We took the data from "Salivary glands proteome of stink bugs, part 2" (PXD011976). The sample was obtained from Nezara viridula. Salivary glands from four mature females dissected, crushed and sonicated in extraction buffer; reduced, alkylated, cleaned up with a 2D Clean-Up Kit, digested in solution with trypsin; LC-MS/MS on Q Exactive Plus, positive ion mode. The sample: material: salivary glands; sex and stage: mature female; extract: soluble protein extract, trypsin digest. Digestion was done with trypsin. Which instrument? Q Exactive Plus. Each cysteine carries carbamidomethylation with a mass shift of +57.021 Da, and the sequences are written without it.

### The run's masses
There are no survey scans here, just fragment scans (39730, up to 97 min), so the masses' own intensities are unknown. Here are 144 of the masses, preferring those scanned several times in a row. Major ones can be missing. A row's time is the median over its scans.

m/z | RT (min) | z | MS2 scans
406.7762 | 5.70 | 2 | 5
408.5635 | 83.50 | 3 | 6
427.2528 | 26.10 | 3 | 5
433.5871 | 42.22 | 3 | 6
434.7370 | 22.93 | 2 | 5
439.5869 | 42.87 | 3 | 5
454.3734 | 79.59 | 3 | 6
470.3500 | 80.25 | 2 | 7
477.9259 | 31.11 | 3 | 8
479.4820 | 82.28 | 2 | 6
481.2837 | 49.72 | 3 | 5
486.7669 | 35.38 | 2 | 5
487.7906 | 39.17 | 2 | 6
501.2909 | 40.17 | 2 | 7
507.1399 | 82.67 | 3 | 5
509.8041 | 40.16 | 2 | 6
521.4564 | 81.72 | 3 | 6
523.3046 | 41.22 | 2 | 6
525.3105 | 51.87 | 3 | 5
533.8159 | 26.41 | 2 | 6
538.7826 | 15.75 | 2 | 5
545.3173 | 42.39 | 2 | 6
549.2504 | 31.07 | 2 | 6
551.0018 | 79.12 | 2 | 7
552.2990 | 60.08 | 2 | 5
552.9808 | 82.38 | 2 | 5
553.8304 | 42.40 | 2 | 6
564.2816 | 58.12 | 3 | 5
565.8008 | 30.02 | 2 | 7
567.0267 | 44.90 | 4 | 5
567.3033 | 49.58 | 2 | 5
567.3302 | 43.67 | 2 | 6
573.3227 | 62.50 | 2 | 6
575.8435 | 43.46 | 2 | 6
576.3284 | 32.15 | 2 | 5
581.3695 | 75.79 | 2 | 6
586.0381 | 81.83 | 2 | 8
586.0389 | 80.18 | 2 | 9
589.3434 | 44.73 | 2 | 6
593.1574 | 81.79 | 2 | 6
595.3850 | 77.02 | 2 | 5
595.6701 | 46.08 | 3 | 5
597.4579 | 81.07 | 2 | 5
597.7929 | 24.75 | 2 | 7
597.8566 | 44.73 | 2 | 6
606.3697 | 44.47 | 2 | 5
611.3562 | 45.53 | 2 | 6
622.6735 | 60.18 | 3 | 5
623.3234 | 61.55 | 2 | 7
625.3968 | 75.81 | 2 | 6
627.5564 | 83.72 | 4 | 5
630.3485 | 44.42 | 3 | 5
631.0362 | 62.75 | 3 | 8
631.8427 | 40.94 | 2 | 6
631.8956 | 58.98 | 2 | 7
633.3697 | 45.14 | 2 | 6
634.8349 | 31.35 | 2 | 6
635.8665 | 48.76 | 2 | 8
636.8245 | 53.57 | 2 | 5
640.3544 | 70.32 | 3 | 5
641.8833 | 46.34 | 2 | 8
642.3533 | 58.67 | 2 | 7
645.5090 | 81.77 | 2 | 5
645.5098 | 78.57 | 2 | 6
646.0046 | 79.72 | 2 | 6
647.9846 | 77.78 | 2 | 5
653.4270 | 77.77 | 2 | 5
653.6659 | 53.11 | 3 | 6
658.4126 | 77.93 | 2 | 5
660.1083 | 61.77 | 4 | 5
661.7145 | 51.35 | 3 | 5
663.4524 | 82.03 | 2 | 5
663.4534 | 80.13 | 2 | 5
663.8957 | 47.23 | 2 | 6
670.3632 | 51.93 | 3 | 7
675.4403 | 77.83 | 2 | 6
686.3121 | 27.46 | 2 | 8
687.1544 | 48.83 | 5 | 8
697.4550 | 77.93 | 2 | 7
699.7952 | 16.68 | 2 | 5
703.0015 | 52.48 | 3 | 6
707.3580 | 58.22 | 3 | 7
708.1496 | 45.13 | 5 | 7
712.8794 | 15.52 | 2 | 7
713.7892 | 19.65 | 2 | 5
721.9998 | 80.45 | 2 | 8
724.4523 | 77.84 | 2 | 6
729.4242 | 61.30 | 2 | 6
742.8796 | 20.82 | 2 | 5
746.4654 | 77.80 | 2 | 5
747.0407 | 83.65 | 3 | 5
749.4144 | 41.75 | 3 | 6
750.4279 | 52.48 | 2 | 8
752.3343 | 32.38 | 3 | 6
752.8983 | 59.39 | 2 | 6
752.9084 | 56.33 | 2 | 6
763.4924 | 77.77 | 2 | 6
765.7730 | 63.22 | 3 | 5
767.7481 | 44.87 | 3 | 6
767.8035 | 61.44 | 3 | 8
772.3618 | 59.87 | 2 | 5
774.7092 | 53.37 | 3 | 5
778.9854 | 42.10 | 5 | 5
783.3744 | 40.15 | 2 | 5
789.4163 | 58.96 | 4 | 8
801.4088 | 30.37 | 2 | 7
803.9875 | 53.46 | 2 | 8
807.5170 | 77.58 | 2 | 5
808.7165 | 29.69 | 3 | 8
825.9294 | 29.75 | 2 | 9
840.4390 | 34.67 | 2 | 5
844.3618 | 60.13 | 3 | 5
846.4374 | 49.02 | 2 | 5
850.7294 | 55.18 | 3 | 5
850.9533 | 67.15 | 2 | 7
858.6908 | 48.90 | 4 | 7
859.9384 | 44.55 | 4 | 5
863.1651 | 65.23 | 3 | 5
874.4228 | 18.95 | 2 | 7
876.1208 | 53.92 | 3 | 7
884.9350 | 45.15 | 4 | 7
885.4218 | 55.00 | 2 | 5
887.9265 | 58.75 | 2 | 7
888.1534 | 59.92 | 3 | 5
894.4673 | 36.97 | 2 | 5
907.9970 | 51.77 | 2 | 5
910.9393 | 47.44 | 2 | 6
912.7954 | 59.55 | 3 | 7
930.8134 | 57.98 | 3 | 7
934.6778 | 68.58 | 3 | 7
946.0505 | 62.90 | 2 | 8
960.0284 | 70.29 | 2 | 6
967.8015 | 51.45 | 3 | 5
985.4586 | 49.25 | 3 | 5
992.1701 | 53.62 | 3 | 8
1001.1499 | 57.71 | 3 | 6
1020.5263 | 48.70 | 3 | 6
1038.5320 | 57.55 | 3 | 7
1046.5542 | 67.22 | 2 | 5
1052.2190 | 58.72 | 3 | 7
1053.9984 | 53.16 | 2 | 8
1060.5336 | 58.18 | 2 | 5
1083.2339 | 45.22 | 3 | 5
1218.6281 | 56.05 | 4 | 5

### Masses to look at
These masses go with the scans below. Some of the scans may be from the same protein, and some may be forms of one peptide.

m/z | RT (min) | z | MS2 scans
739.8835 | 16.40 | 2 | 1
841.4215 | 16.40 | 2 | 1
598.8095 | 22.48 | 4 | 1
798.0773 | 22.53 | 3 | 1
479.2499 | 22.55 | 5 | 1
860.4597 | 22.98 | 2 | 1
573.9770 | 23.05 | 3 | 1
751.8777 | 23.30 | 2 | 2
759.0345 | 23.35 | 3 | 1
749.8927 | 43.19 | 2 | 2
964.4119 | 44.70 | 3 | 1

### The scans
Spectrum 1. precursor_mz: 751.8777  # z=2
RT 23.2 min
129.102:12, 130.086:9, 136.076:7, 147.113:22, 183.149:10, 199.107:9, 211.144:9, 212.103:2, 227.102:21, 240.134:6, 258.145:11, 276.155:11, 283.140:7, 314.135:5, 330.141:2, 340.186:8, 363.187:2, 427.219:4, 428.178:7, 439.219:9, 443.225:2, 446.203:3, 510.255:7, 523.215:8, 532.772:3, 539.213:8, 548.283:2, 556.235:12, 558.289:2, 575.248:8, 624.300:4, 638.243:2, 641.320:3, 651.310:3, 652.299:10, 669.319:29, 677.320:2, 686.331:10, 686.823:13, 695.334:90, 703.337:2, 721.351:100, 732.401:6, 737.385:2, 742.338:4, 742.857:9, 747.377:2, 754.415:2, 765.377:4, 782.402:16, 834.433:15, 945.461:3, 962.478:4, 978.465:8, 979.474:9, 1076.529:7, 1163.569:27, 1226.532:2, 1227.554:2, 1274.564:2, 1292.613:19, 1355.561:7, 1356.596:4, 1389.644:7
Assignment: IPESNQIPNAYEK [0.99]
What each peak is: 129.102 = y1-H2O; 130.086 = y1-NH3; 136.076 = Y immonium; 147.113 = y1; 183.149 = a2; 199.107 = PE-CO internal; 211.144 = b2; 212.103 = PN internal; 227.102 = PE internal; 258.145 = y2-H2O; 276.155 = y2; 283.140 = PNA internal; 314.135 = PES internal; 330.141 = SNQ internal; 340.186 = b3; 427.219 = b4; 428.178 = PESN internal; 439.219 = y3; 443.225 = SNQI internal; 446.203 = PNAY internal; 510.255 = y4; 556.235 = PESNQ internal; 575.248 = PNAYE internal; 624.300 = y5; 641.320 = a6; 651.310 = b6-H2O; 652.299 = b6-NH3; 669.319 = b6; 686.331 = y12-H2O²⁺; 686.823 = y12-NH3²⁺; 695.334 = y12²⁺; 703.337 = y6-H2O; 721.351 = y6; 765.377 = b7-NH3; 782.402 = b7; 834.433 = y7; 945.461 = y8-NH3; 1076.529 = y9; 1163.569 = y10; 1292.613 = y11

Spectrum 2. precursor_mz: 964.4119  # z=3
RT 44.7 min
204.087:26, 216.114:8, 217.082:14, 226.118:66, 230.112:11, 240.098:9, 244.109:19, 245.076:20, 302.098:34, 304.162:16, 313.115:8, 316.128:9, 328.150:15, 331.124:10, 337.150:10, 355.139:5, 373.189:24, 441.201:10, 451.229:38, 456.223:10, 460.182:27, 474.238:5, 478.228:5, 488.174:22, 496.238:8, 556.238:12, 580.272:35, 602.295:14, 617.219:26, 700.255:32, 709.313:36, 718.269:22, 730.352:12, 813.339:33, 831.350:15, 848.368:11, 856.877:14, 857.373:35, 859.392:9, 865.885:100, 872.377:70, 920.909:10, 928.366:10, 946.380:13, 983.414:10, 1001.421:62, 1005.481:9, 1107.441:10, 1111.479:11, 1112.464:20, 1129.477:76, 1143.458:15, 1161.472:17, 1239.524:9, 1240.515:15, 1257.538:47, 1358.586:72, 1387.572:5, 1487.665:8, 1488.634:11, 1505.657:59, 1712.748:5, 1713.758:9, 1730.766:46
Assignment: DEGWETIDSQPQFTQQEYEEFER [0.99]
What each peak is: 216.114 = GW-CO internal; 217.082 = a2; 226.118 = y3²⁺; 230.112 = TQ internal; 244.109 = GW internal; 245.076 = b2; 302.098 = b3; 304.162 = y2; 313.115 = DSQ-H2O internal; 316.128 = WE internal; 331.124 = DSQ internal; 373.189 = PQF internal; 451.229 = y3; 460.182 = a4; 488.174 = b4; 556.238 = y8-H2O²⁺; 580.272 = y4; 602.295 = PQFTQ internal; 617.219 = b5; 700.255 = b6-H2O; 709.313 = y5; 718.269 = b6; 730.352 = PQFTQQ internal; 813.339 = b7-H2O; 831.350 = b7; 856.877 = y13-H2O²⁺; 857.373 = y13-NH3²⁺; 865.885 = y13²⁺; 872.377 = y6; 920.909 = y14-H2O²⁺; 928.366 = b8-H2O; 946.380 = b8; 983.414 = y7-H2O; 1001.421 = y7; 1129.477 = y8; 1143.458 = b10-H2O; 1161.472 = b10; 1239.524 = y9-H2O; 1240.515 = b11-H2O; 1257.538 = y9; 1358.586 = y10; 1488.634 = y11-NH3; 1505.657 = y11; 1712.748 = y13-H2O; 1713.758 = y13-H2O isotope; 1730.766 = y13

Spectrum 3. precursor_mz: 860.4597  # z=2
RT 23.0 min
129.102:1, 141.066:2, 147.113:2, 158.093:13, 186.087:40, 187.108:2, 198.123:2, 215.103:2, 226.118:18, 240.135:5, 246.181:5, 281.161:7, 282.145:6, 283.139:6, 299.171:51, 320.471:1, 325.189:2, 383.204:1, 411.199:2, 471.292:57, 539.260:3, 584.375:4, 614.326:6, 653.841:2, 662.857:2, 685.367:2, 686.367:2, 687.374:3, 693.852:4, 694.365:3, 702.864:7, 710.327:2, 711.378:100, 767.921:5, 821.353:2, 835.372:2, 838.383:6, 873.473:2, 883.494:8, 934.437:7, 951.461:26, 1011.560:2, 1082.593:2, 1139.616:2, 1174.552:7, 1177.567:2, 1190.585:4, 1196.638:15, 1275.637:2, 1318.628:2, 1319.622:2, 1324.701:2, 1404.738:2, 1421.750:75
Assignment: NAIPQGGAQGNQIPQVK [0.99]
What each peak is: 129.102 = y1-H2O; 147.113 = y1; 158.093 = a2; 186.087 = b2; 198.123 = PQ-CO internal; 226.118 = PQ internal; 246.181 = y2; 281.161 = b3-H2O; 282.145 = b3-NH3; 283.139 = PQG internal; 299.171 = b3; 325.189 = PQV internal; 411.199 = PQGGA internal; 471.292 = y4; 539.260 = PQGGAQ internal; 584.375 = y5; 662.857 = y13²⁺; 702.864 = y14-NH3²⁺; 711.378 = y14²⁺; 767.921 = y15²⁺; 883.494 = y8; 1011.560 = y9; 1082.593 = y10; 1139.616 = y11; 1196.638 = y12; 1324.701 = y13; 1421.750 = y14

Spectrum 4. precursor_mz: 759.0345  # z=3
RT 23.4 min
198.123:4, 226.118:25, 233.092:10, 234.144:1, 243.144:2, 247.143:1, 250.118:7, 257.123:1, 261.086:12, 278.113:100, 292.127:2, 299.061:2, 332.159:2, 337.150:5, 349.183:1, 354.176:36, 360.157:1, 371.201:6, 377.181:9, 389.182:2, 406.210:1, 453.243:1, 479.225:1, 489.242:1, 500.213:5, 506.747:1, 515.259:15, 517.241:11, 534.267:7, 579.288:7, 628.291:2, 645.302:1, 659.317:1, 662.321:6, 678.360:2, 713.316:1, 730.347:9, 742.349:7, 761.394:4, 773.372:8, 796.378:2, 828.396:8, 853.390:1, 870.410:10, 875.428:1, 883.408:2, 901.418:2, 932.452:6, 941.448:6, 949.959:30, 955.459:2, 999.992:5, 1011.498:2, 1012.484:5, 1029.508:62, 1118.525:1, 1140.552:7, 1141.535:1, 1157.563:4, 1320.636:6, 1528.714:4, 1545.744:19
Assignment: YNVPQQPQYQPGNVQYHSK [0.99]
What each peak is: 198.123 = PQ-CO internal; 226.118 = PQ internal; 234.144 = y2; 250.118 = a2; 257.123 = QQ internal; 261.086 = b2-NH3; 278.113 = b2; 292.127 = QY internal; 349.183 = a3; 354.176 = y3-NH3; 360.157 = b3-NH3; 371.201 = y3; 377.181 = b3; 389.182 = PQY internal; 453.243 = VPQQ internal; 506.747 = y9-NH3²⁺; 515.259 = y9²⁺; 517.241 = y4-NH3; 534.267 = y4; 579.288 = y10²⁺; 645.302 = y5-NH3; 659.317 = PGNVQY internal; 662.321 = y5; 713.316 = b6-NH3; 730.347 = b6; 742.349 = PQQPQY internal; 761.394 = y6; 773.372 = y13²⁺; 828.396 = y14-H2O²⁺; 875.428 = y7; 901.418 = y15²⁺; 932.452 = y8; 941.448 = y16-NH3²⁺; 949.959 = y16²⁺; 955.459 = b8; 1011.498 = y9-H2O; 1012.484 = y9-NH3; 1029.508 = y9; 1118.525 = b9; 1140.552 = y10-NH3; 1157.563 = y10; 1320.636 = y11; 1528.714 = y13-NH3; 1545.744 = y13

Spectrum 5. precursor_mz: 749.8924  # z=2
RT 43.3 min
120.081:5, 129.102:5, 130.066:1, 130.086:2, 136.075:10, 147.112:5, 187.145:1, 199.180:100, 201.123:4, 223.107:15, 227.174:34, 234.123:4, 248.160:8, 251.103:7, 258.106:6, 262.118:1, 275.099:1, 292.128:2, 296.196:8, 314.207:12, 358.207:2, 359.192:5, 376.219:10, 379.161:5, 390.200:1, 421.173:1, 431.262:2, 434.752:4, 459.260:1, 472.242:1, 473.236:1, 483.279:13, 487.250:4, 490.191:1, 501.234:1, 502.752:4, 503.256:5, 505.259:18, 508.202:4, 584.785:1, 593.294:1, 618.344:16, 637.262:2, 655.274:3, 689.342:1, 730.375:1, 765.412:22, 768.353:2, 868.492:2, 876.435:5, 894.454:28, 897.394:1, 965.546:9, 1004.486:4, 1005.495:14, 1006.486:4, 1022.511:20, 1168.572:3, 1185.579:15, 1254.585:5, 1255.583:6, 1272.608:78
Assignment: LISYQEFLEQTK [0.99]
What each peak is: 120.081 = F immonium; 129.102 = y1-H2O; 130.086 = y1-NH3; 136.075 = Y immonium; 147.112 = y1; 199.180 = a2; 201.123 = IS internal; 223.107 = SY-CO internal; 227.174 = b2; 248.160 = y2; 251.103 = SY internal; 258.106 = QE internal; 292.128 = YQ internal; 296.196 = b3-H2O; 314.207 = b3; 358.207 = y3-H2O; 359.192 = y3-NH3; 376.219 = y3; 379.161 = SYQ internal; 390.200 = EFL internal; 421.173 = YQE internal; 459.260 = b4-H2O; 472.242 = LEQT internal; 487.250 = y4-H2O; 502.752 = y8-H2O²⁺; 503.256 = y8-H2O²⁺ isotope; 505.259 = y4; 508.202 = SYQE internal; 593.294 = y9²⁺; 618.344 = y5; 765.412 = y6; 894.454 = y7; 1022.511 = y8; 1185.579 = y9; 1255.583 = y10-NH3; 1272.608 = y10

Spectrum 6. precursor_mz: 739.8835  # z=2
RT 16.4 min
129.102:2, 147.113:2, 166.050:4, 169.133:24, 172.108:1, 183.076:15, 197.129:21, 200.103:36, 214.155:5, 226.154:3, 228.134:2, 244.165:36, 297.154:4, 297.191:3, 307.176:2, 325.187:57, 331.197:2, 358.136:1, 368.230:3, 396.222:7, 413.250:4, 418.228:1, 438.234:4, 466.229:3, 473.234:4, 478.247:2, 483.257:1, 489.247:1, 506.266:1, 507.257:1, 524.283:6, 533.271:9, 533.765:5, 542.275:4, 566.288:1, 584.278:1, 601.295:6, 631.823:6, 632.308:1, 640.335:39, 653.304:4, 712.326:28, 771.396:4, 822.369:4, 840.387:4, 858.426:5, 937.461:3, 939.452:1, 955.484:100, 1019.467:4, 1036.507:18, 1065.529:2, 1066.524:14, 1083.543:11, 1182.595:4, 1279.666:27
Assignment: AQPVQPSGIQNDPK [0.99]
What each peak is: 129.102 = y1-H2O; 147.113 = y1; 169.133 = PV-CO internal; 172.108 = a2; 183.076 = b2-NH3; 197.129 = PV internal; 200.103 = b2; 226.154 = y2-H2O; 228.134 = VQ internal; 244.165 = y2; 297.154 = b3; 325.187 = QPV internal; 358.136 = QND internal; 368.230 = a4; 396.222 = b4; 473.234 = y4; 478.247 = y9²⁺; 483.257 = PSGIQ internal; 506.266 = b5-H2O; 507.257 = b5-NH3; 524.283 = b5; 533.271 = y10-H2O²⁺; 533.765 = y10-NH3²⁺; 542.275 = y10²⁺; 601.295 = y5; 631.823 = y12-NH3²⁺; 640.335 = y12²⁺; 771.396 = y7; 858.426 = y8; 937.461 = y9-H2O; 955.484 = y9; 1065.529 = y10-H2O; 1066.524 = y10-NH3; 1083.543 = y10; 1279.666 = y12

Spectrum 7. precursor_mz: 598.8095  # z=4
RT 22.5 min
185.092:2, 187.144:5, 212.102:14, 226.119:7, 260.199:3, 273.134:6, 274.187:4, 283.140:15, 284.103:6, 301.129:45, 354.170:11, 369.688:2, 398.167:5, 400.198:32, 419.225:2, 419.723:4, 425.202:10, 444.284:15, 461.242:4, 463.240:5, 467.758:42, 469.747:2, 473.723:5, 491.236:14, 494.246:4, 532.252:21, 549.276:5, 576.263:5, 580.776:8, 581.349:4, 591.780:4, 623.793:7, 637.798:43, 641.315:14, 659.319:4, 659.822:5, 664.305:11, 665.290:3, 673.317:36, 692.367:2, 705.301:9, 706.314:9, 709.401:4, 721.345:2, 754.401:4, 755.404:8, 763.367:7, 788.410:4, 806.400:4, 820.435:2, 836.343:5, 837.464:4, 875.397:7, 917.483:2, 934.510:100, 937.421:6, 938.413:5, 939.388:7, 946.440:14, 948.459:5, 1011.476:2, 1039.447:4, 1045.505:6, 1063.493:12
Assignment: YHVPSHQVDPNAIPQQHPSLK [0.99]
What each peak is: 185.092 = PS internal; 212.102 = PN internal; 226.119 = PQ internal; 260.199 = y2; 273.134 = a2; 283.140 = PNA internal; 301.129 = b2; 398.167 = DPNA internal; 400.198 = b3; 419.225 = y7²⁺; 425.202 = b7²⁺; 444.284 = y4; 467.758 = y8²⁺; 491.236 = PQQH internal; 532.252 = b9²⁺; 549.276 = PSHQV internal; 580.776 = b10²⁺; 581.349 = y5; 637.798 = b11²⁺; 664.305 = b12-H2O²⁺; 673.317 = b12²⁺; 692.367 = y6-NH3; 709.401 = y6; 721.345 = b6; 820.435 = y7-NH3; 837.464 = y7; 917.483 = y8-NH3; 934.510 = y8; 948.459 = b8; 1063.493 = b9
Probably mixed in: RHEAFLTTMEANDEK (3+), giving 494.246 = b4; 576.263 = y5; 641.315 = b5; 705.301 = y6; 754.401 = b6; 836.343 = y7

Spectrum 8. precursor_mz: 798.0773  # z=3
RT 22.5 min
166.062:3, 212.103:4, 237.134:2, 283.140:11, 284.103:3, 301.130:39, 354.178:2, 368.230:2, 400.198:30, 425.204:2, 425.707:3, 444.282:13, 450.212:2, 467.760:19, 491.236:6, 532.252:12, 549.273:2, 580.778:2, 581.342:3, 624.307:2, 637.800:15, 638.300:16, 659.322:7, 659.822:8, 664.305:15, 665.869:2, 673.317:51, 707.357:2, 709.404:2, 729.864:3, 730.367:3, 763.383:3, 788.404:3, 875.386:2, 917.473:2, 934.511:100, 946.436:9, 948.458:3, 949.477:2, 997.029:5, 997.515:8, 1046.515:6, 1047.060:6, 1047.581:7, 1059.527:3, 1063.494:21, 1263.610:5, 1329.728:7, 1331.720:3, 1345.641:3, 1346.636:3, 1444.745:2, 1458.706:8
The same neutral mass as scan 7, in a different charge state and at about the same time. Shared peaks include that scan's b10²⁺, b11²⁺, b12²⁺, y4, y5, y6, y8 and y8²⁺.
Assignment: YHVPSHQVDPNAIPQQHPSLK [0.99]
What each peak is: 212.103 = PN internal; 237.134 = HV internal; 283.140 = PNA internal; 301.130 = b2; 354.178 = PQQ internal; 400.198 = b3; 425.204 = b7²⁺; 444.282 = y4; 450.212 = PSHQ internal; 467.760 = y8²⁺; 491.236 = PQQH internal; 532.252 = b9²⁺; 580.778 = b10²⁺; 581.342 = y5; 637.800 = b11²⁺; 638.300 = b11²⁺ isotope; 664.305 = PSHQVD internal; 673.317 = b12²⁺; 709.404 = y6; 729.864 = b13²⁺; 730.367 = b13²⁺ isotope; 934.511 = y8; 1063.494 = b9; 1329.728 = y12; 1345.641 = b12; 1346.636 = b12 isotope; 1444.745 = y13; 1458.706 = b13

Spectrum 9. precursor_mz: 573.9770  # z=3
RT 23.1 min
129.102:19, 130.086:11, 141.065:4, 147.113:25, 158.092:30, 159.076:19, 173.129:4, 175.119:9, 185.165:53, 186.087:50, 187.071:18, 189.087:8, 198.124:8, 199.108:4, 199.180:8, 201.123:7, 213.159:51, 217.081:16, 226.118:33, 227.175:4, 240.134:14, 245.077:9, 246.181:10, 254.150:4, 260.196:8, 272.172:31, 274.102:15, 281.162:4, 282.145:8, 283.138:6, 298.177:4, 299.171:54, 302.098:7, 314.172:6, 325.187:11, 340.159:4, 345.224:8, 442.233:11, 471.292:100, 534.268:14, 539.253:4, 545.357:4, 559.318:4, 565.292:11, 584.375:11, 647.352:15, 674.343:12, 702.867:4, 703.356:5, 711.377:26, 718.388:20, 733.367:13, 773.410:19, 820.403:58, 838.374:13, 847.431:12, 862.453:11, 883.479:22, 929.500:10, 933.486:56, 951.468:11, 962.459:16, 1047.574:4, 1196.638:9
The same neutral mass as scan 3, in a different charge state and at about the same time. Shared peaks include that scan's b2, b3, y1, y2, y4, y5, y12 and y14²⁺.
Assignment: NAIPQGGAQGNQIPQVK [0.90]
What each peak is: 129.102 = y1-H2O; 130.086 = y1-NH3; 147.113 = y1; 158.092 = a2; 186.087 = b2; 246.181 = y2; 281.162 = b3-H2O; 282.145 = b3-NH3; 283.138 = PQG internal; 299.171 = b3; 325.187 = PQV internal; 340.159 = PQGG internal; 471.292 = y4; 539.253 = PQGGAQ internal; 584.375 = y5; 702.867 = y14-NH3²⁺; 711.377 = y14²⁺; 1196.638 = y12

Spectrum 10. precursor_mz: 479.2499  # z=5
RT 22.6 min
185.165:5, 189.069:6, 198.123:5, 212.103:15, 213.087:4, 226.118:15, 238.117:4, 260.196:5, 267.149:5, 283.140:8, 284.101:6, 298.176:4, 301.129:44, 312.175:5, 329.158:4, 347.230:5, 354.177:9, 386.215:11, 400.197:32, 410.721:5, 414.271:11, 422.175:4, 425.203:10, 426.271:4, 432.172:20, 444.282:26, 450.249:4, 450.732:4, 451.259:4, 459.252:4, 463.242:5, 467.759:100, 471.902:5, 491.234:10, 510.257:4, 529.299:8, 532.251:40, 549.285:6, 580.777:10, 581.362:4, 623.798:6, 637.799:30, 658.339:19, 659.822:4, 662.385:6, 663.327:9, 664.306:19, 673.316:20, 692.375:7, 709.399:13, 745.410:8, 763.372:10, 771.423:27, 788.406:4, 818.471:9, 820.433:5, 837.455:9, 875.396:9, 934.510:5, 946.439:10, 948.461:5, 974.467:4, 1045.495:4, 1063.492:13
The same neutral mass as scan 8, in a different charge state and at about the same time. Recurring here: scan 8's b9²⁺, b10²⁺, b11²⁺, b12²⁺, y4, y6, y8 and y8²⁺.
Assignment: YHVPSHQVDPNAIPQQHPSLK [0.99]
What each peak is: 198.123 = PQ-CO internal; 212.103 = PN internal; 213.087 = DP internal; 226.118 = PQ internal; 260.196 = y2; 283.140 = PNA internal; 298.176 = PSL internal; 301.129 = b2; 312.175 = y8³⁺; 347.230 = y3; 354.177 = PQQ internal; 400.197 = b3; 410.721 = y7-NH3²⁺; 425.203 = b7²⁺; 426.271 = y4-H2O; 444.282 = y4; 467.759 = y8²⁺; 491.234 = PQQH internal; 532.251 = b9²⁺; 580.777 = b10²⁺; 637.799 = b11²⁺; 664.306 = b12-H2O²⁺; 673.316 = b12²⁺; 692.375 = y6-NH3; 709.399 = y6; 820.433 = y7-NH3; 837.455 = y7; 934.510 = y8; 948.461 = b8; 1063.492 = b9

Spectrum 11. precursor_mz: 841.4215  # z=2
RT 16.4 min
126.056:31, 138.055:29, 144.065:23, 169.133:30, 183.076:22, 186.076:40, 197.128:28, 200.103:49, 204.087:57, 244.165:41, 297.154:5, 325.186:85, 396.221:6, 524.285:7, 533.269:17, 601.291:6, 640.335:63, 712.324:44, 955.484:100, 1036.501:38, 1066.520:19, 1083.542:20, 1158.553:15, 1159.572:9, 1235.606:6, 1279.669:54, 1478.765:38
Assignment: AQPVQPS(O-HexNAc1)GIQNDPK [0.90]
What each peak is: 138.055 = ox HexNAc fragment; 144.065 = ox HexNAc fragment; 169.133 = PV-CO internal; 183.076 = b2-NH3; 186.076 = ox HexNAc-H2O; 197.128 = PV internal; 200.103 = b2; 204.087 = ox HexNAc; 244.165 = y2; 297.154 = b3; 325.186 = QPV internal; 396.221 = b4; 524.285 = b5; 533.269 = y10-H2O²⁺; 601.291 = y5; 640.335 = y12²⁺; 955.484 = y9; 1066.520 = y10-NH3; 1083.542 = y10; 1235.606 = b12; 1279.669 = y12; 1478.765 = Y0

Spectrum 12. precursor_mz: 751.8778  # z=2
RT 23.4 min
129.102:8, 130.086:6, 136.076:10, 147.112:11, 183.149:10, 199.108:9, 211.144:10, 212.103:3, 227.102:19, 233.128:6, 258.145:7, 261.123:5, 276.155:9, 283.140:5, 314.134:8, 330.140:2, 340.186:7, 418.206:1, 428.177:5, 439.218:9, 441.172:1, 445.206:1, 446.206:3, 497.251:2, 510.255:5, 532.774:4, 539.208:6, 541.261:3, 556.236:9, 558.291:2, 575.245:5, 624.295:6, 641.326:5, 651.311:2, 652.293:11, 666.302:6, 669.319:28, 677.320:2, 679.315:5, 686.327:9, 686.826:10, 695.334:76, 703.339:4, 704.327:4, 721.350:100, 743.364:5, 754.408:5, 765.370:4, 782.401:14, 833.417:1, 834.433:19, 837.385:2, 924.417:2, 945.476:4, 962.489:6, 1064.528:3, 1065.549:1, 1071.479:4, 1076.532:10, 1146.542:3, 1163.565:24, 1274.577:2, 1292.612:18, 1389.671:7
Same precursor as scan 1 and at about the same time. Recurring here: that scan's y4, y5, y6, y7, y9, y10, y11 and y12²⁺.
Assignment: IPESNQIPNAYEK [0.99]
What each peak is: 129.102 = y1-H2O; 130.086 = y1-NH3; 136.076 = Y immonium; 147.112 = y1; 183.149 = a2; 199.108 = PE-CO internal; 211.144 = b2; 212.103 = PN internal; 227.102 = PE internal; 258.145 = y2-H2O; 276.155 = y2; 283.140 = PNA internal; 314.134 = PES internal; 330.140 = SNQ internal; 340.186 = b3; 428.177 = PESN internal; 439.218 = y3; 446.206 = PNAY internal; 510.255 = y4; 541.261 = b5; 556.236 = PESNQ internal; 575.245 = PNAYE internal; 624.295 = y5; 641.326 = a6; 651.311 = b6-H2O; 652.293 = b6-NH3; 669.319 = b6; 686.327 = y12-H2O²⁺; 686.826 = y12-NH3²⁺; 695.334 = y12²⁺; 703.339 = y6-H2O; 704.327 = y6-NH3; 721.350 = y6; 743.364 = precursor-NH3²⁺; 754.408 = a7; 765.370 = b7-NH3; 782.401 = b7; 834.433 = y7; 962.489 = y8; 1064.528 = b10; 1076.532 = y9; 1146.542 = y10-NH3; 1163.565 = y10; 1292.612 = y11; 1389.671 = y12

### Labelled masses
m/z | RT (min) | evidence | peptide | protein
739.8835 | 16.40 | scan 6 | AQPVQPSGIQNDPK | EF-hand domain-containing protein (A0A9P0EBB8)
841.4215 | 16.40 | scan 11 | AQPVQPS(O-HexNAc1)GIQNDPK | EF-hand domain-containing protein (A0A9P0EBB8)
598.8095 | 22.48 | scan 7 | YHVPSHQVDPNAIPQQHPSLK | EF-hand domain-containing protein (A0A9P0EBB8)
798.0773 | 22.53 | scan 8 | YHVPSHQVDPNAIPQQHPSLK | EF-hand domain-containing protein (A0A9P0EBB8)
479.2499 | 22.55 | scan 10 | YHVPSHQVDPNAIPQQHPSLK | EF-hand domain-containing protein (A0A9P0EBB8)
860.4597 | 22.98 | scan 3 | NAIPQGGAQGNQIPQVK | EF-hand domain-containing protein (A0A9P0EBB8)
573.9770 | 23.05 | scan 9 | NAIPQGGAQGNQIPQVK | EF-hand domain-containing protein (A0A9P0EBB8)
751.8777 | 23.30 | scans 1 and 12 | IPESNQIPNAYEK | EF-hand domain-containing protein (A0A9P0EBB8)
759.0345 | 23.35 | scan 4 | YNVPQQPQYQPGNVQYHSK | EF-hand domain-containing protein (A0A9P0EBB8)
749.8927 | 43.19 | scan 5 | LISYQEFLEQTK | EF-hand domain-containing protein (A0A9P0EBB8)
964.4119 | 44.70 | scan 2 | DEGWETIDSQPQFTQQEYEEFER | EF-hand domain-containing protein (A0A9P0EBB8)

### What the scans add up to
- Scans 1, 2, 3, 4, 5, 6, 7, 8, 9, 10, 11 and 12: 7 peptides of EF-hand domain-containing protein (NEZAVI_LOCUS2724, A0A9P0EBB8). These scans cover residues 307-318, 325-347, 503-523 and 552-614 of its 621 residues.